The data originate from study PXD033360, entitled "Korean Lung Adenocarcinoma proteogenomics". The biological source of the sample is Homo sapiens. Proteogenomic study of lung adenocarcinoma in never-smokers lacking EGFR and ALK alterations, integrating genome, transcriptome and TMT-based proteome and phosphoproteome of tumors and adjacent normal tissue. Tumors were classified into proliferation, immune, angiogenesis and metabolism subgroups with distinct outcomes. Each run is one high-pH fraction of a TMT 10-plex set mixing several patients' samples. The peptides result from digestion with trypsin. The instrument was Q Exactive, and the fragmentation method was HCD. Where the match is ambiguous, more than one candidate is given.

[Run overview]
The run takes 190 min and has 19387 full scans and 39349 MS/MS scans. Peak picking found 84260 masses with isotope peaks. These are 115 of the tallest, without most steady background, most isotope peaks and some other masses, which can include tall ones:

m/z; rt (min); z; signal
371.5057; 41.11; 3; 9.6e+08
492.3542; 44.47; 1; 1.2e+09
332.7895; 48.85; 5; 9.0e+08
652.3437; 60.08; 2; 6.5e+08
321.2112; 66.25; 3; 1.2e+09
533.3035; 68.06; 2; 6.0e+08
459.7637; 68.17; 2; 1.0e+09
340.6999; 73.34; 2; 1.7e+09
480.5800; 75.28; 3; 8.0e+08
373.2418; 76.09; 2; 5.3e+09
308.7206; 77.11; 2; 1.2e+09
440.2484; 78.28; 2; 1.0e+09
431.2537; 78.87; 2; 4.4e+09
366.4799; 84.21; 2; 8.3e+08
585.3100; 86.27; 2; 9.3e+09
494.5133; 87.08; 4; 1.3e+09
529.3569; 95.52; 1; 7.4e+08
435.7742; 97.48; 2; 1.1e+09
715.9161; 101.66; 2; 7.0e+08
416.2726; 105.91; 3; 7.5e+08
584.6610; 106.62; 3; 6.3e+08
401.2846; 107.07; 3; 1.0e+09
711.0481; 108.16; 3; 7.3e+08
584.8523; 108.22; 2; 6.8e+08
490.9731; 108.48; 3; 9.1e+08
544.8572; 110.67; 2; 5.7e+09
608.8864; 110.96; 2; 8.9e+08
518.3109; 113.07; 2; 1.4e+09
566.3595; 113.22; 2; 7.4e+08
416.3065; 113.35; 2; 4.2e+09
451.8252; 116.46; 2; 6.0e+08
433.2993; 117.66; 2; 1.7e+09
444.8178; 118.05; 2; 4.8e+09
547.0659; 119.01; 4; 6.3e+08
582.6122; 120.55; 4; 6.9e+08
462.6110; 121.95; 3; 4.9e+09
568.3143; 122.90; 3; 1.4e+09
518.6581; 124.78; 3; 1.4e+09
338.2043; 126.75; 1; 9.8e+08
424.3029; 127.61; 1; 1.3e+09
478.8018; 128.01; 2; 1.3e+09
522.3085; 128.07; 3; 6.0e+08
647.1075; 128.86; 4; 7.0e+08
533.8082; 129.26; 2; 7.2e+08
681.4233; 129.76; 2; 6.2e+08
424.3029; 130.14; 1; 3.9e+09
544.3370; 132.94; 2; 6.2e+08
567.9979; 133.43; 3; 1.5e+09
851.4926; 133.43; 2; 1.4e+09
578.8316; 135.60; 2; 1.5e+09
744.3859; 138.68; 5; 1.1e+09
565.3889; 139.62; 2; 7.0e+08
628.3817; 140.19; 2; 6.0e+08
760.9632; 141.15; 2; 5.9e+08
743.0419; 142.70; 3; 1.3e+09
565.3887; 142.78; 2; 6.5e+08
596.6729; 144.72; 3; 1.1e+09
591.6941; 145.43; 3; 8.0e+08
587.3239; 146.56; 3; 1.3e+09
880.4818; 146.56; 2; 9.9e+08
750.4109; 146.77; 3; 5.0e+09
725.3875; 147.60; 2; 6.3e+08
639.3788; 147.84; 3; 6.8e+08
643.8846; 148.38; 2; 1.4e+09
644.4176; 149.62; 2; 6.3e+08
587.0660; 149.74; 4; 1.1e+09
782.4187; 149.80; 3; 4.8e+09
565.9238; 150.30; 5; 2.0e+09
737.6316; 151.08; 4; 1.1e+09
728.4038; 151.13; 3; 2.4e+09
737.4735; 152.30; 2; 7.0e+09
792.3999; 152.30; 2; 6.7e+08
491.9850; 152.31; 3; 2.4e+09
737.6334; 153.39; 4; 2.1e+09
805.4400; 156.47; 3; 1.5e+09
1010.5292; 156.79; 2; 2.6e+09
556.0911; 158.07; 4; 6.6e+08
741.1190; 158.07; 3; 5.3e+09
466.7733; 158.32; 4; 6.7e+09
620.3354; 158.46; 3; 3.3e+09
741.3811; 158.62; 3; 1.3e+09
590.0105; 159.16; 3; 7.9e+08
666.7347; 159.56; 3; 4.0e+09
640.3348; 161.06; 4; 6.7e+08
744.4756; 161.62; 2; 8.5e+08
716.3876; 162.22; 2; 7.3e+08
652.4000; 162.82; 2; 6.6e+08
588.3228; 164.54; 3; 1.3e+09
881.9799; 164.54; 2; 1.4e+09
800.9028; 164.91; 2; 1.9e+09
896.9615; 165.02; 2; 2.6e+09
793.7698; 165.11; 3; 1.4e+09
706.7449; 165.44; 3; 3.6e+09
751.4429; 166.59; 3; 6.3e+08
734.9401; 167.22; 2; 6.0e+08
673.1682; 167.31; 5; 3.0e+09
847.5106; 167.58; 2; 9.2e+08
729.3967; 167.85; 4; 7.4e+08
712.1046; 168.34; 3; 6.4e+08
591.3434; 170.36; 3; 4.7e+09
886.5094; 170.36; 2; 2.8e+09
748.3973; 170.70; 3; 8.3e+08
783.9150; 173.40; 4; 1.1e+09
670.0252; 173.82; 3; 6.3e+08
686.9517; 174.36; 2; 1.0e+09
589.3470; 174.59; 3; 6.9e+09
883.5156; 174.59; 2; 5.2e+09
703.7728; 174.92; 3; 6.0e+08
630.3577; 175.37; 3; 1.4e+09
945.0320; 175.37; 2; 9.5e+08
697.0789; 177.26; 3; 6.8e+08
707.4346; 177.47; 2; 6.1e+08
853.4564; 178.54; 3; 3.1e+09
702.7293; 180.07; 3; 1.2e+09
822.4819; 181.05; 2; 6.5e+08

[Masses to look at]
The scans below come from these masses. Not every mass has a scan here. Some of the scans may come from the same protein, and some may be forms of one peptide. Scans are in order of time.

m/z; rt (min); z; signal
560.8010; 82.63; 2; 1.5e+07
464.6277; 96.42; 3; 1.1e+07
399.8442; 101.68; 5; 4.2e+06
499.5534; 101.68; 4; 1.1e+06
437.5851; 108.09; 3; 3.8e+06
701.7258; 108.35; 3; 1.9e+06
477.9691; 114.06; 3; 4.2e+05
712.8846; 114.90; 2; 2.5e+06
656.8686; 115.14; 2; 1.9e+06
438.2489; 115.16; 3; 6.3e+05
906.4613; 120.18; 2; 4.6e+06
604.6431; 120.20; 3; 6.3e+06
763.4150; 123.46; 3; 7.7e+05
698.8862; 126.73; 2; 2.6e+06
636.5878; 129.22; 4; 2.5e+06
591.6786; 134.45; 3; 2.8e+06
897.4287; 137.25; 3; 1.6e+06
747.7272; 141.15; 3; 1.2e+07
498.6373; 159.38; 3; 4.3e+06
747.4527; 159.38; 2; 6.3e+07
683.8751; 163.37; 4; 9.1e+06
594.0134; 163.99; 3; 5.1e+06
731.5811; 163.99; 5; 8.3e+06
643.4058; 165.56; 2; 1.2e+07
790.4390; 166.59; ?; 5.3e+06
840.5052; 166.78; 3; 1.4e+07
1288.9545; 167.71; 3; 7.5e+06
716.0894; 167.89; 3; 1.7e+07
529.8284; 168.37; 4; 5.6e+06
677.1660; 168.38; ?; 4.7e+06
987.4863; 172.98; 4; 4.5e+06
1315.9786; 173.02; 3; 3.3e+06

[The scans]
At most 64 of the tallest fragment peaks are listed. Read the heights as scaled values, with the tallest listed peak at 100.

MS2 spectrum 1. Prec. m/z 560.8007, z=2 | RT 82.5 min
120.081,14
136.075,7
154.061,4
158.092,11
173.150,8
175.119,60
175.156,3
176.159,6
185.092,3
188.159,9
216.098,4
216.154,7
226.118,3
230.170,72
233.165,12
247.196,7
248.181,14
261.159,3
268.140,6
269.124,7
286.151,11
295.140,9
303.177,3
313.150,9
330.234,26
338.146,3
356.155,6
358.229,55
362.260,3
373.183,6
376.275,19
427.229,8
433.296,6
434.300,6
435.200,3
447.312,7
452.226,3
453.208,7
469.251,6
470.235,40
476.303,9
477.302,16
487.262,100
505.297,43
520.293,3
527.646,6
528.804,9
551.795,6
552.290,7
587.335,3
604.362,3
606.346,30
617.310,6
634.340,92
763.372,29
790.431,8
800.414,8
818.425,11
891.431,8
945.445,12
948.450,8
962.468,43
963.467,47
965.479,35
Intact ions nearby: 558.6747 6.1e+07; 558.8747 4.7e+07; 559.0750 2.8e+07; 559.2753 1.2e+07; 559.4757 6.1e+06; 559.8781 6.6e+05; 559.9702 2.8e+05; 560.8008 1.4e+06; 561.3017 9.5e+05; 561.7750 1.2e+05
Peak assignments: 175.12 (y1 +R); 303.18 (y2 +Q); 487.26 (y4 +PS); 763.37 (y6 +FE); 358.23 (b1 +[TMT6plex]-Q); 505.30 (b2 +F); 634.34 (b3 +E); 818.43 (b5 +PS); 158.09 (y1-NH3); 286.15 (y2-NH3); 373.18 (y3-NH3); 469.25 (y4-H2O); 470.24 (y4-NH3); 617.31 (b3-NH3); 800.41 (b5-H2O); 330.23 (a1); 477.30 (a2); 606.35 (a3); 790.43 (a5); 551.80 (precursor-H2O^2+); 552.29 (precursor-NH3^2+); 185.09 (int. PS); 216.10 (int. SQ); 295.14 (int. PSQ-H2O); 313.15 (int. PSQ); 120.08 (immonium F); 230.17 (cleaved tag)
Ranked matches:
1. [TMT6plex]-QFEPSQR: 0.95
Protein: ATP-dependent RNA helicase A (DHX9, Q08211)

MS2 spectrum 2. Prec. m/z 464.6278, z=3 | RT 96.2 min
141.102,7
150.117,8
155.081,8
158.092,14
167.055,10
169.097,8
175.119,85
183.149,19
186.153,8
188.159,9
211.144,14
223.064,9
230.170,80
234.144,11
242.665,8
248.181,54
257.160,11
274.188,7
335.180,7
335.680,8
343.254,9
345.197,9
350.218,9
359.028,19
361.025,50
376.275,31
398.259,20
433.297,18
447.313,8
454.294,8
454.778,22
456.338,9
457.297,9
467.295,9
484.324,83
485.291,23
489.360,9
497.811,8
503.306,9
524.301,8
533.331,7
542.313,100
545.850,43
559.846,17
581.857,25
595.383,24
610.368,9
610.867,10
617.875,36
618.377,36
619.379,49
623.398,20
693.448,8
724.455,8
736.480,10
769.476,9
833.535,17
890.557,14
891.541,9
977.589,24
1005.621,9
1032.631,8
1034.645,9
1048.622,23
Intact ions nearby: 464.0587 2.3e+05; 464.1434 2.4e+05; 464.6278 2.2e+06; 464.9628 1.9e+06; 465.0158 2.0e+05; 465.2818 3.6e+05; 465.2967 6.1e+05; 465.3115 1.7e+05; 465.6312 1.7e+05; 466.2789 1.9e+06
Peak assignments: 175.12 (y1 +R); 274.19 (y2 +V); 484.32 (y4 +PI); 242.67 (y4^2+); 454.29 (y8^2+); 497.81 (y9^2+ +S); 533.33 (y10^2+ +A); 398.26 (b2 +[TMT6plex]-PA); 485.29 (b3 +S); 542.31 (b4 +G); 454.78 (b7^2+ +PIR); 503.31 (b8^2+ +P); 559.85 (b9^2+ +I); 158.09 (y1-NH3); 257.16 (y2-NH3); 467.30 (y4-NH3); 623.40 (y5-NH3); 736.48 (y6-NH3); 833.54 (y7-NH3); 977.59 (y9-NH3); 1048.62 (y10-NH3); 524.30 (b4-H2O); 457.30 (a3); 155.08 (int. GP); 183.15 (int. PI-CO); 211.14 (int. PI); 230.17 (cleaved tag)
Ranked matches:
1. [TMT6plex]-PASGPIRPIVR: 0.99
Protein: Large ribosomal subunit protein eL13 (RPL13, P26373)

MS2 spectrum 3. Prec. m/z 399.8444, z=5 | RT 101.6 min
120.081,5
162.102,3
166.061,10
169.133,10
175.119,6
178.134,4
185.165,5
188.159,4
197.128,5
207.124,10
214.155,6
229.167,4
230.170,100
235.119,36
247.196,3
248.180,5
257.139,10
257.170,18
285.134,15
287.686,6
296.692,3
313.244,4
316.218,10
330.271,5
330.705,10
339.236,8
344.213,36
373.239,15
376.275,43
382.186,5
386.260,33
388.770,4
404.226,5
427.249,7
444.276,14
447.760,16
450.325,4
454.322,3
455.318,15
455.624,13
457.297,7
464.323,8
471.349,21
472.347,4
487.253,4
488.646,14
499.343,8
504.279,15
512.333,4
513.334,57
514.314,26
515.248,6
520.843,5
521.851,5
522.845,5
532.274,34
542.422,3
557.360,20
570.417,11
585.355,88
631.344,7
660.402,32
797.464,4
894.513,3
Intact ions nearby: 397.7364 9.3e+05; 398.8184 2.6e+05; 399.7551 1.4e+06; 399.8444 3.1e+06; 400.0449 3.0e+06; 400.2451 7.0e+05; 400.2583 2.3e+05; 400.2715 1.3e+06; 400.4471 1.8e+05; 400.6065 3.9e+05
Peak assignments: 376.28 (y1 +K[TMT6plex]); 513.33 (y2 +H); 257.17 (y2^2+); 660.40 (y3 +F); 330.71 (y3^2+); 797.46 (y4 +H); 894.51 (y5 +P); 447.76 (y5^2+); 455.62 (y7^3+ +LK[TMT6plex]); 488.65 (y8^3+ +V); 344.21 (b1 +[TMT6plex]-N); 532.27 (b3 +GM); 631.34 (b4 +V); 515.25 (b3-NH3); 316.22 (a1); 373.24 (a2); 504.28 (a3); 382.19 (int. PHF); 570.42 (int. VLK[TMT6plex]); 120.08 (immonium F); 230.17 (cleaved tag)
Ranked matches:
1. [TMT6plex]-NGMVLK[TMT6plex]PHFHK[TMT6plex]: 0.99
Protein: Large ribosomal subunit protein eL13 (RPL13, P26373)

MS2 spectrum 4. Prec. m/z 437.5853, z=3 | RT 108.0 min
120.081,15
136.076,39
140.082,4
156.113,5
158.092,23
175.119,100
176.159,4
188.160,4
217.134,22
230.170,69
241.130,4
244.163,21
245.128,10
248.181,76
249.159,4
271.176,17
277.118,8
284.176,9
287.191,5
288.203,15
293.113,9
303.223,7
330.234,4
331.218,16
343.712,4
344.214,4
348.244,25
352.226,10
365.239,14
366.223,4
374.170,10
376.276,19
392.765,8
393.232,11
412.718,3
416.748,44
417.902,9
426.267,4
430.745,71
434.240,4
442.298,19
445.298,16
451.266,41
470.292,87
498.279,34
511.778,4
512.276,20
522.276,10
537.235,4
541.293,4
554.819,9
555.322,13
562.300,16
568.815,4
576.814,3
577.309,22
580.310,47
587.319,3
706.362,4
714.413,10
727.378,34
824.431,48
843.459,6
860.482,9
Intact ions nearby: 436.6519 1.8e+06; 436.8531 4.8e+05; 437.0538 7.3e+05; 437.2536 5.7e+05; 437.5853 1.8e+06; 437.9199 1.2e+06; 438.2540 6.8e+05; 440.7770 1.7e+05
Peak assignments: 175.12 (y1 +R); 288.20 (y2 +L); 451.27 (y3 +Y); 580.31 (y4 +E); 727.38 (y5 +F); 824.43 (y6 +P); 412.72 (y6^2+); 331.22 (b1 +[TMT6plex]-T); 244.16 (b2^2+ +R); 366.22 (b4^2+ +PF); 860.48 (b5 +E); 430.75 (b5^2+); 512.28 (b6^2+ +Y); 568.82 (b7^2+ +L); 158.09 (y1-NH3); 271.18 (y2-NH3); 434.24 (y3-NH3); 562.30 (y4-H2O); 470.29 (b2-NH3); 284.18 (b3-NH3^2+); 714.41 (b4-NH3); 843.46 (b5-NH3); 303.22 (a1); 217.13 (int. PF-CO); 245.13 (int. PF); 277.12 (int. FE); 293.11 (int. EY); 374.17 (int. PFE); 537.24 (int. PFEY); 120.08 (immonium F); 136.08 (immonium Y); 230.17 (cleaved tag)
Ranked matches:
1. [TMT6plex]-TRPFEYLR: 0.99
Protein: CCR4-NOT transcription complex subunit 9 (CNOT9, Q92600)

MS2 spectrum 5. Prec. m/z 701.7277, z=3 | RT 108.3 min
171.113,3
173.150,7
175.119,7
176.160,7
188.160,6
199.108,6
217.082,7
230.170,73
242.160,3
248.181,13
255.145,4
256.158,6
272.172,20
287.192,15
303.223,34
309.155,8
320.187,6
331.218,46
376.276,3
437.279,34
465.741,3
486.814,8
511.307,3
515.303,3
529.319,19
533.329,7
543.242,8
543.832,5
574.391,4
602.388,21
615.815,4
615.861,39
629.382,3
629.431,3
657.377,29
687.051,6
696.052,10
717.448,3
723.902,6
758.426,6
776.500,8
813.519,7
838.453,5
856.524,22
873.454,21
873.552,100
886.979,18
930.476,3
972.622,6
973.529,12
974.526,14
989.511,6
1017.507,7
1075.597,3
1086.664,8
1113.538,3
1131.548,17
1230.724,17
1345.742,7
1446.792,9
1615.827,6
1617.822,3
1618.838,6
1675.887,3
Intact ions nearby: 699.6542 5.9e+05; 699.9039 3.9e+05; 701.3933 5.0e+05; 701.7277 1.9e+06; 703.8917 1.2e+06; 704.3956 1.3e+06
Peak assignments: 175.12 (y1 +R); 272.17 (y2 +P); 629.43 (y3 +K[TMT6plex]); 776.50 (y4 +F); 873.55 (y5 +P); 437.28 (y5^2+); 972.62 (y6 +V); 486.81 (y6^2+); 1086.66 (y7 +N); 543.83 (y7^2+); 1230.72 (y9 +GS); 615.86 (y9^2+); 1345.74 (y10 +N[Deamidated]); 1446.79 (y11 +T); 723.90 (y11^2+); 1675.89 (y13 +TQ); 838.45 (y13^2+); 886.98 (y14^2+ +P); 331.22 (b1 +[TMT6plex]-T); 529.32 (b3 +PT); 657.38 (b4 +Q); 758.43 (b5 +T); 873.45 (b6 +N[Deamidated]); 930.48 (b7 +G); 1017.51 (b8 +S); 1131.55 (b9 +N); 255.15 (y2-NH3); 856.52 (y5-NH3); 511.31 (b3-H2O); 1113.54 (b9-H2O); 303.22 (a1); 629.38 (a4); 989.51 (a8); 696.05 (precursor-NH3^3+); 171.11 (int. PT-CO); 199.11 (int. PT); 217.08 (int. TN[Deamidated]); 543.24 (int. PTQTN[Deamidated]); 602.39 (int. PFK[TMT6plex]); 230.17 (cleaved tag)
Ranked matches:
1. [TMT6plex]-TPTQTN[Deamidated]GSNVPFK[TMT6plex]PR: 0.99
Protein: General transcription factor II-I (GTF2I, P78347)

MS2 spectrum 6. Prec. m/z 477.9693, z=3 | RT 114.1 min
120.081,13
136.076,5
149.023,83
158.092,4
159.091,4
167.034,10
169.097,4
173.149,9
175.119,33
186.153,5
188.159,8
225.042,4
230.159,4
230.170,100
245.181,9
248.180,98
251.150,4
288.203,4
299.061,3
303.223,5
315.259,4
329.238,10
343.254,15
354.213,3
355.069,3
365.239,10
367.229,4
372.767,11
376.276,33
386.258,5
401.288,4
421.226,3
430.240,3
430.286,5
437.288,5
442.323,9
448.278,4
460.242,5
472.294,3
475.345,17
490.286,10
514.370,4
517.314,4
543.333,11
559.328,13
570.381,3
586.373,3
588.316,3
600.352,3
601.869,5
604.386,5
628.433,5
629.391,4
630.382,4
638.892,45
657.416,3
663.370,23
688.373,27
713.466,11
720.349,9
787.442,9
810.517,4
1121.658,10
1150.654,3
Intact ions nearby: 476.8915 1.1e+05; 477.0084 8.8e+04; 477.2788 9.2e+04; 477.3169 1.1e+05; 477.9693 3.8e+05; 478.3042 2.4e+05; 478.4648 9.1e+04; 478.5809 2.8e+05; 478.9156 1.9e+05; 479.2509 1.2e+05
Peak assignments: 175.12 (y1 +R); 372.77 (y4^2+ +VIK[TMT6plex]); 437.29 (y5^2+ +E); 430.29 (b2 +[TMT6plex]-SI); 559.33 (b3 +E); 688.37 (b4 +E); 787.44 (b5 +V); 629.39 (b7^2+ +IK[TMT6plex]); 158.09 (y1-NH3); 628.43 (y3-NH3); 472.29 (precursor-NH3^3+); 230.17 (cleaved tag)
Ranked matches:
1. [TMT6plex]-SIEEVIK[TMT6plex]R: 0.95
Protein: Retinaldehyde dehydrogenase 3 (ALDH1A3, P47895)

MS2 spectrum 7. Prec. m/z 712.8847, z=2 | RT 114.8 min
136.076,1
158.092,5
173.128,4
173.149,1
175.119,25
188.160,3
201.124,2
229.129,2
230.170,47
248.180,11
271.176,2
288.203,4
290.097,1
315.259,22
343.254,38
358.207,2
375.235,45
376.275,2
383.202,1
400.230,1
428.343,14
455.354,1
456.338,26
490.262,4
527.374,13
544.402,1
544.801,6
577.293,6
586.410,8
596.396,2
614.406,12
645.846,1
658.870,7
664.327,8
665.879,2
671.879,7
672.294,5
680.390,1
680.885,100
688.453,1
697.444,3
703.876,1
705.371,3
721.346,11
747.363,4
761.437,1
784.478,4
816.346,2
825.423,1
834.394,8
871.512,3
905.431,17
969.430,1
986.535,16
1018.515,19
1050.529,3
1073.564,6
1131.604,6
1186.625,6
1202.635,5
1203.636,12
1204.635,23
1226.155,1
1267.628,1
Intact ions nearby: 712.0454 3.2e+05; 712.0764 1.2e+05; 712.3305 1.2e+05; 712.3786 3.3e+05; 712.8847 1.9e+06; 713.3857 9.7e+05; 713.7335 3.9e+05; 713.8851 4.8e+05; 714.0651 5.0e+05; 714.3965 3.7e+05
Peak assignments: 175.12 (y1 +R); 288.20 (y2 +L); 375.24 (y3 +S); 490.26 (y4 +D); 577.29 (y5 +S); 664.33 (y6 +S); 969.43 (y9 +ASM[Oxidation]); 343.25 (b1 +[TMT6plex]-L); 456.34 (b2 +I); 527.37 (b3 +A); 614.41 (b4 +S); 761.44 (b5 +M[Oxidation]); 1050.53 (b8 +SSD); 158.09 (y1-NH3); 271.18 (y2-NH3); 358.21 (y3-NH3); 747.36 (y7-CH4SO); 834.39 (y8-CH4SO); 905.43 (y9-CH4SO); 1018.52 (y10-CH4SO); 596.40 (b4-H2O); 697.44 (b5-CH4SO); 784.48 (b6-CH4SO); 871.51 (b7-CH4SO); 986.54 (b8-CH4SO); 1073.56 (b9-CH4SO); 315.26 (a1); 428.34 (a2); 586.41 (a4); 680.89 (precursor-CH4SO^2+); 703.88 (precursor-H2O^2+); 290.10 (int. SSD); 230.17 (cleaved tag)
Ranked matches:
1. [TMT6plex]-LIASM[Oxidation]SSDSLR: 0.99
Protein: Coagulation factor XIII A chain (F13A1, P00488)

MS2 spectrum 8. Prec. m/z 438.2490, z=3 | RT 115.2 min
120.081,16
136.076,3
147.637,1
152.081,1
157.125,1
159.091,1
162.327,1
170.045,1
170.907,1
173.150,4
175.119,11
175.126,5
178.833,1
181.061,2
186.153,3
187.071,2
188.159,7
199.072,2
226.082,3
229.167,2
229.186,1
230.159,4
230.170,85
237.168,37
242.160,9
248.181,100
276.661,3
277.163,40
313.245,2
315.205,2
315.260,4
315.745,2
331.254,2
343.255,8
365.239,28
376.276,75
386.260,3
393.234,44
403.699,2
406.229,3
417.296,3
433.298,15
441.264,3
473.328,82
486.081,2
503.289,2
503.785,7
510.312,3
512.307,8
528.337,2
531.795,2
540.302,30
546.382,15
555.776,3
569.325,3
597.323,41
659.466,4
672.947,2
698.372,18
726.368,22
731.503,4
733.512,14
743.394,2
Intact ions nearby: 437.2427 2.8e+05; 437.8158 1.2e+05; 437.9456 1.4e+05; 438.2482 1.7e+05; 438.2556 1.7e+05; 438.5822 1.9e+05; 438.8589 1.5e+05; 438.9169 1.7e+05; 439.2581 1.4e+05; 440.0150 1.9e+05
Peak assignments: 376.28 (y1 +K[TMT6plex]); 473.33 (y2 +P); 237.17 (y2^2+); 393.23 (b1 +[TMT6plex]-Y); 540.30 (b2 +F); 597.32 (b3 +G); 726.37 (b4 +E); 365.24 (a1); 512.31 (a2); 569.33 (a3); 698.37 (a4); 187.07 (int. GE); 120.08 (immonium F); 136.08 (immonium Y); 230.17 (cleaved tag)
Ranked matches:
1. [TMT6plex]-YFGENPK[TMT6plex]: 0.98
Protein: Formin-like protein 1 (FMNL1, O95466) (or a close relative)

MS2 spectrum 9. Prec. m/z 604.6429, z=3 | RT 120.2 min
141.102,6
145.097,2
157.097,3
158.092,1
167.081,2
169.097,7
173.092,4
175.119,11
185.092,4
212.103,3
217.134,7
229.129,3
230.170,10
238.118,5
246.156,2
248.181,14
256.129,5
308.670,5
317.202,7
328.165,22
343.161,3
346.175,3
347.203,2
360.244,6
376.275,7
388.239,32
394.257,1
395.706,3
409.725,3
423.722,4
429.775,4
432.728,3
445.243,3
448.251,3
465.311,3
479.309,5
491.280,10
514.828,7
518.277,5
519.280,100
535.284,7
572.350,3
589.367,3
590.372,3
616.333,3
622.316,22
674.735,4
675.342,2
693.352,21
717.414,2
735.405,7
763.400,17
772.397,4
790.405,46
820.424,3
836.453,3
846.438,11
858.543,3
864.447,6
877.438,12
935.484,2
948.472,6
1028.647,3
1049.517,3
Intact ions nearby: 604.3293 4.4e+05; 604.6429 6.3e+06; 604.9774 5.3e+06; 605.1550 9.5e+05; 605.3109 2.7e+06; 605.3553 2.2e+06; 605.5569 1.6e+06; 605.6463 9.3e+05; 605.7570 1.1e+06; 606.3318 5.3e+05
Peak assignments: 175.12 (y1 +R); 246.16 (y2 +A); 347.20 (y3 +T); 448.25 (y4 +T); 535.28 (y5 +S); 622.32 (y6 +S); 693.35 (y7 +A); 790.41 (y8 +P); 395.71 (y8^2+); 877.44 (y9 +S); 948.47 (y10 +A); 1049.52 (y11 +T); 317.20 (b1 +[TMT6plex]-S); 388.24 (b2 +A); 519.28 (b3 +M); 616.33 (b4 +P); 763.40 (b5 +F); 864.45 (b6 +T); 935.48 (b7 +A); 158.09 (y1-NH3); 229.13 (y2-NH3); 675.34 (y7-H2O); 772.40 (y8-H2O); 846.44 (b6-H2O); 360.24 (a2); 491.28 (a3); 735.41 (a5); 836.45 (a6); 141.10 (int. PA-CO); 145.10 (int. TA-CO); 157.10 (int. SP-CO); 167.08 (int. SP-H2O); 169.10 (int. PA); 173.09 (int. TA); 185.09 (int. SP); 238.12 (int. ASP-H2O); 256.13 (int. ASP); 328.17 (int. PFT-H2O); 343.16 (int. SPAS); 346.18 (int. PFT); 230.17 (cleaved tag)
Ranked matches:
1. [TMT6plex]-SAMPFTASPASSTTAR: 0.99
Protein: PDZ and LIM domain protein 1 (PDLIM1, O00151)

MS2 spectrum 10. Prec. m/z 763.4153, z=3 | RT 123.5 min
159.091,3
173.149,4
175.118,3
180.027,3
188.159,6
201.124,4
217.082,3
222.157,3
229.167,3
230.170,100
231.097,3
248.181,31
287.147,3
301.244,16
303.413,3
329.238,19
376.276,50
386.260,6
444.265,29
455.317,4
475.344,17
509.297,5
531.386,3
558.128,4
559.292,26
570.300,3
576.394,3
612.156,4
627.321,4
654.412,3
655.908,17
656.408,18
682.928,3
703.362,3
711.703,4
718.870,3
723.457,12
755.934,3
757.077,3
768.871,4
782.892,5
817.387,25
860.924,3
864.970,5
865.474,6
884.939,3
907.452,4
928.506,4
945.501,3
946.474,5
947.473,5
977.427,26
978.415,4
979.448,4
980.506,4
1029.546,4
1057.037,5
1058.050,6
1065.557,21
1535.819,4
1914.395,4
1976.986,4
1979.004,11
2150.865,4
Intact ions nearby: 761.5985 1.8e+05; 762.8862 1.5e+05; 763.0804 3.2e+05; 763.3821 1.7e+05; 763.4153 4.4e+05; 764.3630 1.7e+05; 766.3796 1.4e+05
Peak assignments: no assignments
Ranked matches: none found

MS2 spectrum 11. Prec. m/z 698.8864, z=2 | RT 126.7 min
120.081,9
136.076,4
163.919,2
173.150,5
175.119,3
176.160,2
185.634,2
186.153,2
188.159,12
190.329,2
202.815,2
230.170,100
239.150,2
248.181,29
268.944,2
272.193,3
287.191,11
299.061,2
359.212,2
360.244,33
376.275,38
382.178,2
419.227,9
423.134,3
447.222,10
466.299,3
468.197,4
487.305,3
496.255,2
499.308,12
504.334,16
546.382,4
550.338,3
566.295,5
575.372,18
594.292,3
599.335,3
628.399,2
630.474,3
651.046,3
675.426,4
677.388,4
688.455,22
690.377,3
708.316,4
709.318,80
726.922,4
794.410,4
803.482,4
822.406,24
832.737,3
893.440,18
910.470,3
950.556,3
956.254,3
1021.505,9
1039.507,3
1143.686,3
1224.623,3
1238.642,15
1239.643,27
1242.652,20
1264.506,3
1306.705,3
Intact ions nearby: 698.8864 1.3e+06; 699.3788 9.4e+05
Peak assignments: 376.28 (y1 +K[TMT6plex]); 504.33 (y2 +Q); 575.37 (y3 +A); 688.46 (y4 +L); 803.48 (y5 +D); 950.56 (y6 +F); 287.19 (b1 +[TMT6plex]-G); 447.22 (b2 +C[Carbamidomethyl]); 594.29 (b3 +F); 709.32 (b4 +D); 822.41 (b5 +L); 893.44 (b6 +A); 1021.51 (b7 +Q); 487.31 (y2-NH3); 419.23 (a2); 566.30 (a3); 794.41 (a5); 690.38 (precursor-NH3^2+); 423.13 (int. C[Carbamidomethyl]FD); 120.08 (immonium F); 230.17 (cleaved tag)
Ranked matches:
1. [TMT6plex]-GC[Carbamidomethyl]FDLAQK[TMT6plex]: 0.99
Protein: Regulator of G-protein signaling 3 (RGS3, P49796)

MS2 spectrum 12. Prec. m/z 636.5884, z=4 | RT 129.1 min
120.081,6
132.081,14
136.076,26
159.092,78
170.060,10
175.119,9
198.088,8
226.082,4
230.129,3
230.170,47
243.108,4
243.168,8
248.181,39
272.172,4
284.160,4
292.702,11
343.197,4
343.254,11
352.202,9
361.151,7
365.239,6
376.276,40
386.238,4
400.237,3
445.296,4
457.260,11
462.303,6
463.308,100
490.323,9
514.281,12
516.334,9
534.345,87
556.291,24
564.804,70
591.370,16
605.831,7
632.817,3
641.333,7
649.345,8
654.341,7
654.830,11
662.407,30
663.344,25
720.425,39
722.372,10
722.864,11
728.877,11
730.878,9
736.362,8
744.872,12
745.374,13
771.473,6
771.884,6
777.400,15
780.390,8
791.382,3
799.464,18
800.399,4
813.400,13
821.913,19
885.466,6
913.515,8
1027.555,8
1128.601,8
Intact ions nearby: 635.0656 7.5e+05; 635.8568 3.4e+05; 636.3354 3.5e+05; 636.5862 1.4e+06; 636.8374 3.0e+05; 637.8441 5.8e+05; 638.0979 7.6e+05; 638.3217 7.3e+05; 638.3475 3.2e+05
Peak assignments: 376.28 (y1 +K[TMT6plex]); 463.31 (y2 +S); 534.35 (y3 +A); 720.43 (y4 +W); 343.25 (b1 +[TMT6plex]-L); 490.32 (b2 +F); 591.37 (b3 +T); 662.41 (b4 +A); 799.46 (b5 +H); 400.24 (b5^2+); 913.52 (b6 +N); 457.26 (b6^2+); 1027.56 (b7 +N); 514.28 (b7^2+); 445.30 (y2-H2O); 516.33 (y3-H2O); 352.20 (y4-NH3^2+); 771.47 (a5); 120.08 (immonium F); 136.08 (immonium Y); 159.09 (immonium W); 230.17 (cleaved tag)
Ranked matches:
1. [TMT6plex]-LFTAHNNM[Oxidation]TNYATVWASK[TMT6plex]: 0.90
Protein: ATP-dependent RNA helicase A (DHX9, Q08211)

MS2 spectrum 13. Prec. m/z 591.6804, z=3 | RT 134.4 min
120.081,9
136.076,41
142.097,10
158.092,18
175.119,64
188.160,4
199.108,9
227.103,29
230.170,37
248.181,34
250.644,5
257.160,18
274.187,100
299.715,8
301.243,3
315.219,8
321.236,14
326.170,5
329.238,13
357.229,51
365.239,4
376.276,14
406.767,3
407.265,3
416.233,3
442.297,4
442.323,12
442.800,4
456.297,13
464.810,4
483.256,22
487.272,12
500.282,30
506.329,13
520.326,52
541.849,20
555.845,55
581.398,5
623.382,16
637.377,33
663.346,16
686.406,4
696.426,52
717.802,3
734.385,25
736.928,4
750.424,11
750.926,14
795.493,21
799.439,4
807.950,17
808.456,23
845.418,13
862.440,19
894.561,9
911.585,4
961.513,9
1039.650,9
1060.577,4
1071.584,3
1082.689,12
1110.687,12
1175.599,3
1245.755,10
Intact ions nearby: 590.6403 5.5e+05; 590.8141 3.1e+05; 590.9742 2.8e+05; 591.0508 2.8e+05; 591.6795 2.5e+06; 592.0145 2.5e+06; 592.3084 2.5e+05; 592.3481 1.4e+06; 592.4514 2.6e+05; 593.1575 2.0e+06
Peak assignments: 175.12 (y1 +R); 274.19 (y2 +V); 500.28 (y4 +PE); 250.64 (y4^2+); 663.35 (y5 +Y); 734.39 (y6 +A); 862.44 (y7 +Q); 961.51 (y8 +V); 1060.58 (y9 +V); 1175.60 (y10 +D); 329.24 (b1 +[TMT6plex]-V); 442.32 (b2 +L); 299.72 (b3^2+ +R); 357.23 (b4^2+ +D); 406.77 (b5^2+ +V); 911.59 (b6 +V); 456.30 (b6^2+); 1039.65 (b7 +Q); 520.33 (b7^2+); 1110.69 (b8 +A); 555.85 (b8^2+); 637.38 (b9^2+ +Y); 750.42 (b11^2+ +PE); 158.09 (y1-NH3); 257.16 (y2-NH3); 483.26 (y4-NH3); 845.42 (y7-NH3); 581.40 (b3-NH3); 696.43 (b4-NH3); 795.49 (b5-NH3); 894.56 (b6-NH3); 301.24 (a1); 1082.69 (a8); 199.11 (int. PE-CO); 227.10 (int. PE); 326.17 (int. PEV); 136.08 (immonium Y); 230.17 (cleaved tag); 407.27 (b5^2+ isotope); 750.93 (b11^2+ isotope)
Ranked matches:
1. [TMT6plex]-VLRDVVQAYPEVR: 0.99
Protein: ATP-dependent RNA helicase A (DHX9, Q08211)

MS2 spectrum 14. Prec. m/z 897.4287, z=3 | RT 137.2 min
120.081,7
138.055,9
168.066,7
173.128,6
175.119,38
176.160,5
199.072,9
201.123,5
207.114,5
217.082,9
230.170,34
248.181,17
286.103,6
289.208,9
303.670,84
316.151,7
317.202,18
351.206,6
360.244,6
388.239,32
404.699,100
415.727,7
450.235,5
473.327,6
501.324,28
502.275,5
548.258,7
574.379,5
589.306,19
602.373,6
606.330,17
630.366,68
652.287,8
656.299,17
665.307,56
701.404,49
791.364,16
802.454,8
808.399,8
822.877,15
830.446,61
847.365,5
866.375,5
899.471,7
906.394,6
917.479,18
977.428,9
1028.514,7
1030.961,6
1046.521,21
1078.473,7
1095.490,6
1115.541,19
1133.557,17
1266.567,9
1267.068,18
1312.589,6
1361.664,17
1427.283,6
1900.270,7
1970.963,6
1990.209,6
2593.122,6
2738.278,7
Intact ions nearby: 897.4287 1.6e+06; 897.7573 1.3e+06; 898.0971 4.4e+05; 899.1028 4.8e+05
Peak assignments: 175.12 (y1 +R); 606.33 (y5); 303.67 (y5^2+); 808.40 (y7 +SD); 404.70 (y7^2+); 548.26 (y10^2+ +TAD); 665.31 (y12^2+ +SF); 822.88 (y15^2+ +SLD); 1030.96 (y19^2+); 317.20 (b1 +[TMT6plex]-S); 388.24 (b2 +A); 501.32 (b3 +L); 630.37 (b4 +E); 701.40 (b5 +A); 830.45 (b6 +E); 917.48 (b7 +S); 1046.52 (b8 +E); 1133.56 (b9 +S); 1361.66 (b11 +LD); 502.28 (y4-NH3); 589.31 (y5-NH3); 791.36 (y7-NH3); 906.39 (y8-NH3); 977.43 (y9-NH3); 1078.47 (y10-NH3); 1312.59 (y12-NH3); 656.30 (y12-H2O^2+); 899.47 (b7-H2O); 1028.51 (b8-H2O); 1115.54 (b9-H2O); 289.21 (a1); 360.24 (a2); 473.33 (a3); 602.37 (a4); 802.45 (a6); 173.13 (int. SL-CO); 199.07 (int. ES-H2O); 201.12 (int. SL); 217.08 (int. ES); 316.15 (int. SLD); 120.08 (immonium F); 230.17 (cleaved tag)
Ranked matches:
1. [TMT6plex]-SALEAESESLDSFTADSDSTSRR: 0.99
Protein: Synaptotagmin-like protein 4 (SYTL4, Q96C24)

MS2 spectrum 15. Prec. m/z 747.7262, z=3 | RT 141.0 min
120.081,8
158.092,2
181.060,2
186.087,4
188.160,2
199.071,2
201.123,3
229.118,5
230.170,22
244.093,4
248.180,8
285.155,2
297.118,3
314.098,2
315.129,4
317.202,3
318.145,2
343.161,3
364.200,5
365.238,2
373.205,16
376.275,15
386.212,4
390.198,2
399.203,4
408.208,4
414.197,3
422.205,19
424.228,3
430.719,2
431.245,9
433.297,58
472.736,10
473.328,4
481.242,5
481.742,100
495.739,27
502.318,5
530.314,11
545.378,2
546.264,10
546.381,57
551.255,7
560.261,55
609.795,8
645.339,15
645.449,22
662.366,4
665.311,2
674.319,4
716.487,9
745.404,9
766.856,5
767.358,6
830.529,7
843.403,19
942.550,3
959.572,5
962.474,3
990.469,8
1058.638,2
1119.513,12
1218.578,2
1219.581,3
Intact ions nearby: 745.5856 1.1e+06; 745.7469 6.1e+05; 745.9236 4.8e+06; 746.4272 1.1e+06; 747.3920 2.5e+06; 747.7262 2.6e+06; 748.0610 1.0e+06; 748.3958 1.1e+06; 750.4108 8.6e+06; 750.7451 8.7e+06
Peak assignments: 376.28 (y1 +K[TMT6plex]); 433.30 (y2 +G); 546.38 (y3 +L); 645.45 (y4 +V); 716.49 (y5 +A); 830.53 (y6 +N); 959.57 (y7 +E); 1058.64 (y8 +V); 317.20 (b1 +[TMT6plex]-S); 431.25 (b2 +N); 530.31 (b3 +V); 645.34 (b4 +D); 942.55 (y7-NH3); 843.40 (b6-CH4SO); 990.47 (b7-CH4SO); 1119.51 (b8-CH4SO); 1218.58 (b9-CH4SO); 502.32 (a3); 285.16 (int. NAV); 297.12 (int. ENA-H2O); 315.13 (int. ENA); 343.16 (int. VEN); 414.20 (int. VENA); 120.08 (immonium F); 230.17 (cleaved tag); 1219.58 (b9-CH4SO isotope)
Ranked matches:
1. [TMT6plex]-SNVDM[Oxidation]DFEVENAVLGK[TMT6plex]: 0.90
Protein: Coagulation factor XIII A chain (F13A1, P00488)

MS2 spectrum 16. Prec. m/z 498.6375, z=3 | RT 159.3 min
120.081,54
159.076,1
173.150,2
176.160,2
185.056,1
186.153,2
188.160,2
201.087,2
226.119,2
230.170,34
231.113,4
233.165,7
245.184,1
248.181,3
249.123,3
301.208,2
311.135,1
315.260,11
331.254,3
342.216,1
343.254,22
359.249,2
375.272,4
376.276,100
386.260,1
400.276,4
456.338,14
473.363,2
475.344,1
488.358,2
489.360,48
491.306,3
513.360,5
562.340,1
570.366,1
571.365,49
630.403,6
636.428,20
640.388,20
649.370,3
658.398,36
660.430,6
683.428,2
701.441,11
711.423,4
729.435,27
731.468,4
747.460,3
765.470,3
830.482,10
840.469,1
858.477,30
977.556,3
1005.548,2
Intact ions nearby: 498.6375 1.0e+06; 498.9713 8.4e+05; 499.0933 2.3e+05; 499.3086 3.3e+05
Peak assignments: 376.28 (y1 +K[TMT6plex]); 489.36 (y2 +I); 245.18 (y2^2+); 636.43 (y3 +F); 765.47 (y4 +E); 343.25 (b1 +[TMT6plex]-I); 456.34 (b2 +L); 571.37 (b3 +D); 658.40 (b4 +S); 729.44 (b5 +A); 858.48 (b6 +E); 1005.55 (b7 +F); 359.25 (y1-NH3); 747.46 (y4-H2O); 640.39 (b4-H2O); 711.42 (b5-H2O); 840.47 (b6-H2O); 315.26 (a1); 630.40 (a4); 701.44 (a5); 830.48 (a6); 977.56 (a7); 159.08 (int. SA); 201.09 (int. AE); 120.08 (immonium F); 230.17 (cleaved tag)
Ranked matches:
1. [TMT6plex]-ILDSAEFIK[TMT6plex]: 0.99
Protein: General transcription factor II-I (GTF2I, P78347)

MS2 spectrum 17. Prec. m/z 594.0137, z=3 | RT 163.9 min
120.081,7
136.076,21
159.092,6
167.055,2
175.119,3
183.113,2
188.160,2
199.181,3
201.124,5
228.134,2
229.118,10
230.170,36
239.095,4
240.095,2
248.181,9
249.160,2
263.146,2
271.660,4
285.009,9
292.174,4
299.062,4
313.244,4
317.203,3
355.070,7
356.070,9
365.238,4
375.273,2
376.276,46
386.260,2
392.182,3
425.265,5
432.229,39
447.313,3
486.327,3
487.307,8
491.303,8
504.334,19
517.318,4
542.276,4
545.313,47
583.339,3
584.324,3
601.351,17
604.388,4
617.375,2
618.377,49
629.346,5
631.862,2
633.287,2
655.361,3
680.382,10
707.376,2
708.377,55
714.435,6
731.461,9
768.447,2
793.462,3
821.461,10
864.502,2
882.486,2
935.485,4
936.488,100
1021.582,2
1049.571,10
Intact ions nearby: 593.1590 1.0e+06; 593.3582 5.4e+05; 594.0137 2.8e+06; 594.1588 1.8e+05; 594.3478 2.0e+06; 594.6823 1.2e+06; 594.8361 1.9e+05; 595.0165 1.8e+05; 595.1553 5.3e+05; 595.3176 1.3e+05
Peak assignments: 376.28 (y1 +K[TMT6plex]); 504.33 (y2 +Q); 618.38 (y3 +N); 731.46 (y4 +I); 317.20 (b1 +[TMT6plex]-S); 432.23 (b2 +D); 545.31 (b3 +L); 708.38 (b4 +Y); 821.46 (b5 +L); 936.49 (b6 +D); 1049.57 (b7 +L); 486.33 (y2-H2O); 487.31 (y2-NH3); 601.35 (y3-NH3); 714.44 (y4-NH3); 517.32 (a3); 680.38 (a4); 793.46 (a5); 1021.58 (a7); 201.12 (int. DL-CO); 228.13 (int. IN); 229.12 (int. DL); 392.18 (int. DLY); 136.08 (immonium Y); 230.17 (cleaved tag)
Ranked matches:
1. [TMT6plex]-SDLYLDLINQK[TMT6plex]: 0.99
Protein: Regulator of G-protein signaling 3 (RGS3, P49796)

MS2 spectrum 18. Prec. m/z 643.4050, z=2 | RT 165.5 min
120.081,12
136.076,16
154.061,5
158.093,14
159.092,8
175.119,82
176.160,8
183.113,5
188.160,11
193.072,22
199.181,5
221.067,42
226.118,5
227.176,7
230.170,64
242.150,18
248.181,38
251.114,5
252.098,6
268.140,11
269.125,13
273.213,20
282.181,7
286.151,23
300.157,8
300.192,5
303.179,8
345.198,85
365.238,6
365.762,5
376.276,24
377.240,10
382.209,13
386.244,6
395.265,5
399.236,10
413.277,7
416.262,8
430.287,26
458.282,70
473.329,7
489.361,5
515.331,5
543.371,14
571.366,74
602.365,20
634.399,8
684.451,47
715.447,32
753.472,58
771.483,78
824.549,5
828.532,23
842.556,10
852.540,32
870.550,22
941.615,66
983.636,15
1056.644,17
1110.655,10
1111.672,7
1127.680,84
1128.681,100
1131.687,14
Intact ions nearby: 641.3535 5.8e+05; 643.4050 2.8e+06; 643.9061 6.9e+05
Peak assignments: 175.12 (y1 +R); 303.18 (y2 +Q); 416.26 (y3 +L); 515.33 (y4 +V); 602.37 (y5 +S); 715.45 (y6 +L); 828.53 (y7 +I); 941.62 (y8 +L); 345.20 (b1 +[TMT6plex]-D); 458.28 (b2 +L); 571.37 (b3 +I); 684.45 (b4 +L); 771.48 (b5 +S); 870.55 (b6 +V); 983.64 (b7 +L); 158.09 (y1-NH3); 286.15 (y2-NH3); 399.24 (y3-NH3); 753.47 (b5-H2O); 852.54 (b6-H2O); 430.29 (a2); 543.37 (a3); 842.56 (a6); 634.40 (precursor-H2O^2+); 199.18 (int. LI-CO); 227.18 (int. LI); 242.15 (int. LQ); 282.18 (int. LSV-H2O); 300.19 (int. LSV); 413.28 (int. ILSV); 230.17 (cleaved tag)
Ranked matches:
1. [TMT6plex]-DLILSVLQR: 0.99
Protein: Synaptotagmin-like protein 4 (SYTL4, Q96C24)

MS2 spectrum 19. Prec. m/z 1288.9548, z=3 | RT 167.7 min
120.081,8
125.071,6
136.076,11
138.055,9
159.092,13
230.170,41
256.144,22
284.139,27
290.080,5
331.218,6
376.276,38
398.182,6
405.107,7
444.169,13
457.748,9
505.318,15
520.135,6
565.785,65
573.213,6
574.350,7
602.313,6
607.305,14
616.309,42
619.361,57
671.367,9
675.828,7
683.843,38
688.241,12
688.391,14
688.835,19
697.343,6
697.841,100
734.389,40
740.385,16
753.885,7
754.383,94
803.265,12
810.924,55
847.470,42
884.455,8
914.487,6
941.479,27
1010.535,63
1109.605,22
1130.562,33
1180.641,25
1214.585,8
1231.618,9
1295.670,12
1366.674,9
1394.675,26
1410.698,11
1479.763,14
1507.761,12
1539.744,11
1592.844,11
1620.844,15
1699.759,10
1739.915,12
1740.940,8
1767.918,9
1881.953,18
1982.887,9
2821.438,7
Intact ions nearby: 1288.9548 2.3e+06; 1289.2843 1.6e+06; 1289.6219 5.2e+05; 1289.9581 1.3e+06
Peak assignments: 376.28 (y1 +K[TMT6plex]); 505.32 (y2 +E); 619.36 (y3 +N); 734.39 (y4 +D); 847.47 (y5 +L); 1010.54 (y6 +Y); 1109.61 (y7 +V); 1180.64 (y8 +A); 1295.67 (y9 +D); 1410.70 (y10 +D); 1539.74 (y11 +E); 1699.76 (y12 +C[Carbamidomethyl]); 1982.89 (y14 +PW); 331.22 (b1 +[TMT6plex]-T); 574.35 (b3 +SR); 688.39 (b4 +N); 914.49 (b6 +PE); 457.75 (b6^2+); 1130.56 (b8 +TD); 565.79 (b8^2+); 1231.62 (b9 +T); 616.31 (b9^2+); 1394.68 (b10 +Y); 697.84 (b10^2+); 1507.76 (b11 +I); 754.38 (b11^2+); 1620.84 (b12 +L); 810.92 (b12^2+); 1767.92 (b13 +F); 884.46 (b13^2+); 1881.95 (b14 +N); 941.48 (b14^2+); 697.34 (y10-NH3^2+); 671.37 (b4-NH3); 1214.59 (b9-NH3); 607.31 (b9-H2O^2+); 688.84 (b10-H2O^2+); 1366.67 (a10); 1479.76 (a11); 1592.84 (a12); 1739.92 (a13); 256.14 (int. PW-CO); 284.14 (int. PW); 290.08 (int. C[Carbamidomethyl]E); 398.18 (int. NPW); 405.11 (int. C[Carbamidomethyl]ED); 444.17 (int. PWC[Carbamidomethyl]); 520.14 (int. C[Carbamidomethyl]EDD); 573.21 (int. PWC[Carbamidomethyl]E); 688.24 (int. PWC[Carbamidomethyl]ED); 803.27 (int. PWC[Carbamidomethyl]EDD); 120.08 (immonium F); 136.08 (immonium Y); 159.09 (immonium W); 230.17 (cleaved tag)
Ranked matches:
1. [TMT6plex]-TSRNPETDTYILFNPWC[Carbamidomethyl]EDDAVYLDNEK[TMT6plex] picked at isotope +1: 0.99
Protein: Coagulation factor XIII A chain (F13A1, P00488)

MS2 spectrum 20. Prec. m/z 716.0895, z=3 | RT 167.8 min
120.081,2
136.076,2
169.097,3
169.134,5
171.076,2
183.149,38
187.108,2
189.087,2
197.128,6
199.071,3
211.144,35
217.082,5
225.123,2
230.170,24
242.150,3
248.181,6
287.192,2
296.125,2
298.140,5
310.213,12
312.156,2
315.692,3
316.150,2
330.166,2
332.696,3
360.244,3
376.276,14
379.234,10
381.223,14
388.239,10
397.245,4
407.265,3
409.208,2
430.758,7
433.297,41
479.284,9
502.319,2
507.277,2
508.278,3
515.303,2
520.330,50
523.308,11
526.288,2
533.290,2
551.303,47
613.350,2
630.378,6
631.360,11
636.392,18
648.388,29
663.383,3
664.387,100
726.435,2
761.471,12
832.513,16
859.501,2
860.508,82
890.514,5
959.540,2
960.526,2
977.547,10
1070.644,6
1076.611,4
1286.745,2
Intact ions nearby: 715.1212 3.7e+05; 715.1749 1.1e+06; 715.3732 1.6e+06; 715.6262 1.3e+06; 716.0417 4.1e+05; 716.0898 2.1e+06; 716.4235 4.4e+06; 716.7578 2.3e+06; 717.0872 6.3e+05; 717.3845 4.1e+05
Peak assignments: 376.28 (y1 +K[TMT6plex]); 433.30 (y2 +G); 520.33 (y3 +S); 648.39 (y4 +Q); 761.47 (y5 +L); 890.51 (y6 +E); 977.55 (y7 +S); 1076.61 (y8 +V); 1286.75 (y10 +PI); 287.19 (b1 +[TMT6plex]-G); 388.24 (b2 +T); 551.30 (b3 +Y); 664.39 (b4 +I); 860.51 (b6 +PV); 1070.64 (b8 +PI); 502.32 (y3-H2O); 630.38 (y4-H2O); 631.36 (y4-NH3); 315.69 (y4-H2O^2+); 959.54 (y7-H2O); 960.53 (y7-NH3); 533.29 (b3-H2O); 360.24 (a2); 523.31 (a3); 636.39 (a4); 832.51 (a6); 169.10 (int. VS-H2O); 169.13 (int. PV-CO); 183.15 (int. IP-CO); 187.11 (int. VS); 189.09 (int. SE-CO); 197.13 (int. PV); 199.07 (int. SE-H2O); 211.14 (int. IP); 217.08 (int. SE); 242.15 (int. LQ); 298.14 (int. VSE-H2O); 310.21 (int. IPV); 312.16 (int. SEL-H2O); 316.15 (int. VSE); 330.17 (int. SEL); 397.25 (int. PIVS); 407.27 (int. IPVP); 526.29 (int. PIVSE); 136.08 (immonium Y); 230.17 (cleaved tag)
Ranked matches:
1. [TMT6plex]-GTYIPVPIVSELQSGK[TMT6plex]: 0.99
Protein: Coagulation factor XIII A chain (F13A1, P00488)

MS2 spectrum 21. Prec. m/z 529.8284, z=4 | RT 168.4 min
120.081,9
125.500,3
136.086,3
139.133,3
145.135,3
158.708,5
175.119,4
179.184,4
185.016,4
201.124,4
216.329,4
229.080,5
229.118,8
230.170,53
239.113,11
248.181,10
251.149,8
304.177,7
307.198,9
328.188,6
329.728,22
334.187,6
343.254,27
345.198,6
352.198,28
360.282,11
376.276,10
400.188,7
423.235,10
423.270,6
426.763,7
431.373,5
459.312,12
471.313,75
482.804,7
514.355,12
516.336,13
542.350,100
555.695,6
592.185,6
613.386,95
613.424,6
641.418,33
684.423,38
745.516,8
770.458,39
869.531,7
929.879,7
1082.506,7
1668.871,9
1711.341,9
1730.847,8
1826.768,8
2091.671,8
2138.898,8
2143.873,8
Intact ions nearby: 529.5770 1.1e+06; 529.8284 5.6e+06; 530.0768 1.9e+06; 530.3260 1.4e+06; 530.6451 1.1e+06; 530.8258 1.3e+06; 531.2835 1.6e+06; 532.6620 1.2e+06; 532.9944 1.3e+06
Peak assignments: 376.28 (y1 +K[TMT6plex]); 459.31 (y2 +T[Dehydrated]); 516.34 (y3 +G); 613.39 (y4 +P); 307.20 (y4^2+); 684.42 (y5 +A); 343.25 (b1 +[TMT6plex]-L); 471.31 (b2 +Q); 542.35 (b3 +A); 641.42 (b4 +V); 770.46 (b5 +E); 869.53 (b6 +V); 514.36 (a3); 613.42 (a4); 201.12 (int. VE-CO); 229.12 (int. VE); 239.11 (int. TH); 251.15 (int. HL); 328.19 (int. VEV); 334.19 (int. ITH-H2O); 352.20 (int. ITH); 423.24 (int. THLA); 230.17 (cleaved tag)
Ranked matches:
1. [TMT6plex]-LQAVEVVITHLAPGT[Dehydrated]K[TMT6plex]: 0.90
Protein: Calcium-regulated heat-stable protein 1 (CARHSP1, Q9Y2V2)

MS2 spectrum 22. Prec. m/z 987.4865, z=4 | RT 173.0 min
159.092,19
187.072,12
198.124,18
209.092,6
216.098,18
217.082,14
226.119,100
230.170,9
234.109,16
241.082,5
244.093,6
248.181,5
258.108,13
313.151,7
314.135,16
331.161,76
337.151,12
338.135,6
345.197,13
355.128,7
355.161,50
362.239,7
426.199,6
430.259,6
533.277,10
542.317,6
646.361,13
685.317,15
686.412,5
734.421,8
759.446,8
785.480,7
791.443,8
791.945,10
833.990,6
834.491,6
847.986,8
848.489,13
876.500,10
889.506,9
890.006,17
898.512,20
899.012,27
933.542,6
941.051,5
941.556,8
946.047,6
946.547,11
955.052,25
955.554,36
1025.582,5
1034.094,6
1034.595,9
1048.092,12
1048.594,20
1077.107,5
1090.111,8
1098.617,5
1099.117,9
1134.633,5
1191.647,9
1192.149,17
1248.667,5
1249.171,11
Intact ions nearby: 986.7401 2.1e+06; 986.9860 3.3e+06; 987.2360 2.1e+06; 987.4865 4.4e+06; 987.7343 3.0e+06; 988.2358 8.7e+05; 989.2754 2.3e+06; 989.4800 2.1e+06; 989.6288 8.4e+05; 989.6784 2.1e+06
Peak assignments: 234.11 (y2 +QS); 331.16 (y3 +P); 685.32 (y6 +PQE); 345.20 (b1 +[TMT6plex]-D); 533.28 (b3 +ST); 646.36 (b4 +L); 759.45 (b5 +I); 216.10 (y2-H2O); 217.08 (y2-NH3); 313.15 (y3-H2O); 314.14 (y3-NH3); 244.09 (int. EGG); 258.11 (int. AGE); 337.15 (int. PQE-H2O); 355.16 (int. PQE); 426.20 (int. EAPQ); 159.09 (immonium W); 230.17 (cleaved tag)
Ranked matches:
1. [TMT6plex]-DSTLIM[Oxidation]QLLRDNLTLWTADNAGEEGGEAPQEPQS picked at isotope +2: 0.55
Protein: 14-3-3 protein sigma (SFN, P31947), if the peptide is right

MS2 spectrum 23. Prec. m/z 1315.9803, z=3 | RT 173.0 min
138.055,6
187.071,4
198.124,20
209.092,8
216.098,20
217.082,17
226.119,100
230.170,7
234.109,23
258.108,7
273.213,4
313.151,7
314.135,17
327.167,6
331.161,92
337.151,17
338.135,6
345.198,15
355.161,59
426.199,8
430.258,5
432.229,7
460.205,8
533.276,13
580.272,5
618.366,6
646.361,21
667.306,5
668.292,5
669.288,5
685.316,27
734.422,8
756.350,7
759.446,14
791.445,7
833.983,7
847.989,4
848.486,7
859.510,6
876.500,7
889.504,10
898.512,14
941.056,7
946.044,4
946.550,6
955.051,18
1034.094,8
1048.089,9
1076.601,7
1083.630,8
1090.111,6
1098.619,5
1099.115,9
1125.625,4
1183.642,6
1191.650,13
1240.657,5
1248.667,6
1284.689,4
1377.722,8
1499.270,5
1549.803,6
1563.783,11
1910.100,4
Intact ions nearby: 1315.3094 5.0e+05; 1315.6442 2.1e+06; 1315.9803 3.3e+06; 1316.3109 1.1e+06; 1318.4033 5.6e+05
Peak assignments: 234.11 (y2 +QS); 331.16 (y3 +P); 460.21 (y4 +E); 685.32 (y6 +PQ); 756.35 (y7 +A); 345.20 (b1 +[TMT6plex]-D); 432.23 (b2 +S); 533.28 (b3 +T); 646.36 (b4 +L); 759.45 (b5 +I); 216.10 (y2-H2O); 217.08 (y2-NH3); 313.15 (y3-H2O); 314.14 (y3-NH3); 667.31 (y6-H2O); 668.29 (y6-NH3); 1083.63 (b8-CH4SO); 618.37 (a4); 258.11 (int. AGE); 337.15 (int. PQE-H2O); 355.16 (int. PQE); 426.20 (int. EAPQ); 580.27 (int. PQEPQ); 230.17 (cleaved tag)
Ranked matches:
1. [TMT6plex]-DSTLIM[Oxidation]QLLRDNLTLWTADNAGEEGGEAPQEPQS picked at isotope +1: 0.80
Protein: 14-3-3 protein sigma (SFN, P31947), if the peptide is right

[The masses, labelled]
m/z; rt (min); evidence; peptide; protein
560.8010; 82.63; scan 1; [TMT6plex]-QFEPSQR; DHX9
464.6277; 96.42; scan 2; [TMT6plex]-PASGPIRPIVR; RPL13
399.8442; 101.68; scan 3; [TMT6plex]-NGMVLK[TMT6plex]PHFHK[TMT6plex]; RPL13
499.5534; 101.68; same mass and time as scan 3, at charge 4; [TMT6plex]-NGMVLK[TMT6plex]PHFHK[TMT6plex]; RPL13
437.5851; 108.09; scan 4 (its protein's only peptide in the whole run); [TMT6plex]-TRPFEYLR; CNOT9 (rests on one peptide)
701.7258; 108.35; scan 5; [TMT6plex]-TPTQTN[Deamidated]GSNVPFK[TMT6plex]PR; GTF2I
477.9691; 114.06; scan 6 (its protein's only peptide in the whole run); [TMT6plex]-SIEEVIK[TMT6plex]R; ALDH1A3 (rests on one peptide)
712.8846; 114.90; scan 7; [TMT6plex]-LIASM[Oxidation]SSDSLR; F13A1
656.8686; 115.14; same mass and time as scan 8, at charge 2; [TMT6plex]-YFGENPK[TMT6plex]; FMNL1 (or a close relative)
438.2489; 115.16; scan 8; [TMT6plex]-YFGENPK[TMT6plex]; FMNL1 (or a close relative)
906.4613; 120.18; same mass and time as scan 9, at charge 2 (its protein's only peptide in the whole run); [TMT6plex]-SAMPFTASPASSTTAR; PDLIM1 (rests on one peptide)
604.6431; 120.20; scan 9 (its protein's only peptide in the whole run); [TMT6plex]-SAMPFTASPASSTTAR; PDLIM1 (rests on one peptide)
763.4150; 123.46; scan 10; unknown; -
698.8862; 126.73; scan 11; [TMT6plex]-GC[Carbamidomethyl]FDLAQK[TMT6plex]; RGS3
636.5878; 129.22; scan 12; [TMT6plex]-LFTAHNNM[Oxidation]TNYATVWASK[TMT6plex]; DHX9
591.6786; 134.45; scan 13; [TMT6plex]-VLRDVVQAYPEVR; DHX9
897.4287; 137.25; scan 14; [TMT6plex]-SALEAESESLDSFTADSDSTSRR; SYTL4
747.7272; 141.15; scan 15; [TMT6plex]-SNVDM[Oxidation]DFEVENAVLGK[TMT6plex]; F13A1
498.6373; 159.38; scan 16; [TMT6plex]-ILDSAEFIK[TMT6plex]; GTF2I
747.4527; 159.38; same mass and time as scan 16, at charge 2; [TMT6plex]-ILDSAEFIK[TMT6plex]; GTF2I
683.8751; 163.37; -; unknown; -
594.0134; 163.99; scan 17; [TMT6plex]-SDLYLDLINQK[TMT6plex]; RGS3
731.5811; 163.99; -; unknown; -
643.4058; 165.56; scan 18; [TMT6plex]-DLILSVLQR; SYTL4
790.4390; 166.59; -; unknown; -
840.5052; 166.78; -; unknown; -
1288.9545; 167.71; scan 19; [TMT6plex]-TSRNPETDTYILFNPWC[Carbamidomethyl]EDDAVYLDNEK[TMT6plex] picked at isotope +1; F13A1
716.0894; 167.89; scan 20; [TMT6plex]-GTYIPVPIVSELQSGK[TMT6plex]; F13A1
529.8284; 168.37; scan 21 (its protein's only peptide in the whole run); [TMT6plex]-LQAVEVVITHLAPGT[Dehydrated]K[TMT6plex]; CARHSP1 (rests on one peptide)
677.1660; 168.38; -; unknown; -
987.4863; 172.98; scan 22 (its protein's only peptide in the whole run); [TMT6plex]-DSTLIM[Oxidation]QLLRDNLTLWTADNAGEEGGEAPQEPQS picked at isotope +2 (uncertain); SFN, if the peptide is right (rests on one peptide)
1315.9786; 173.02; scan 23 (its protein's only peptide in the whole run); [TMT6plex]-DSTLIM[Oxidation]QLLRDNLTLWTADNAGEEGGEAPQEPQS picked at isotope +1 (uncertain); SFN, if the peptide is right (rests on one peptide)

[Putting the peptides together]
- Scans 1, 12 and 13: 3 peptides of ATP-dependent RNA helicase A (DHX9, Q08211). These scans cover residues 317-323, 526-538 and 738-755 of its 1270 residues.
- Scans 2 and 3: 2 peptides of Large ribosomal subunit protein eL13 (RPL13, P26373). These scans cover residues 6-16 and 50-60 of its 211 residues.
- Scans 5 and 16: 2 peptides of General transcription factor II-I (GTF2I, P78347). These scans cover residues 703-717 and 929-937 of its 998 residues.
- Scans 7, 15, 19 and 20: 4 peptides of Coagulation factor XIII A chain (F13A1, P00488). These scans cover residues 115-130, 173-200, 517-532 and 706-716 of its 732 residues.
- Scans 11 and 17: 2 peptides of Regulator of G-protein signaling 3 (RGS3, P49796). These scans cover residues 1158-1165 and 1182-1192 of its 1198 residues.
- Scans 14 and 18: 2 peptides of Synaptotagmin-like protein 4 (SYTL4, Q96C24). These scans cover residues 16-24 and 193-215 of its 671 residues.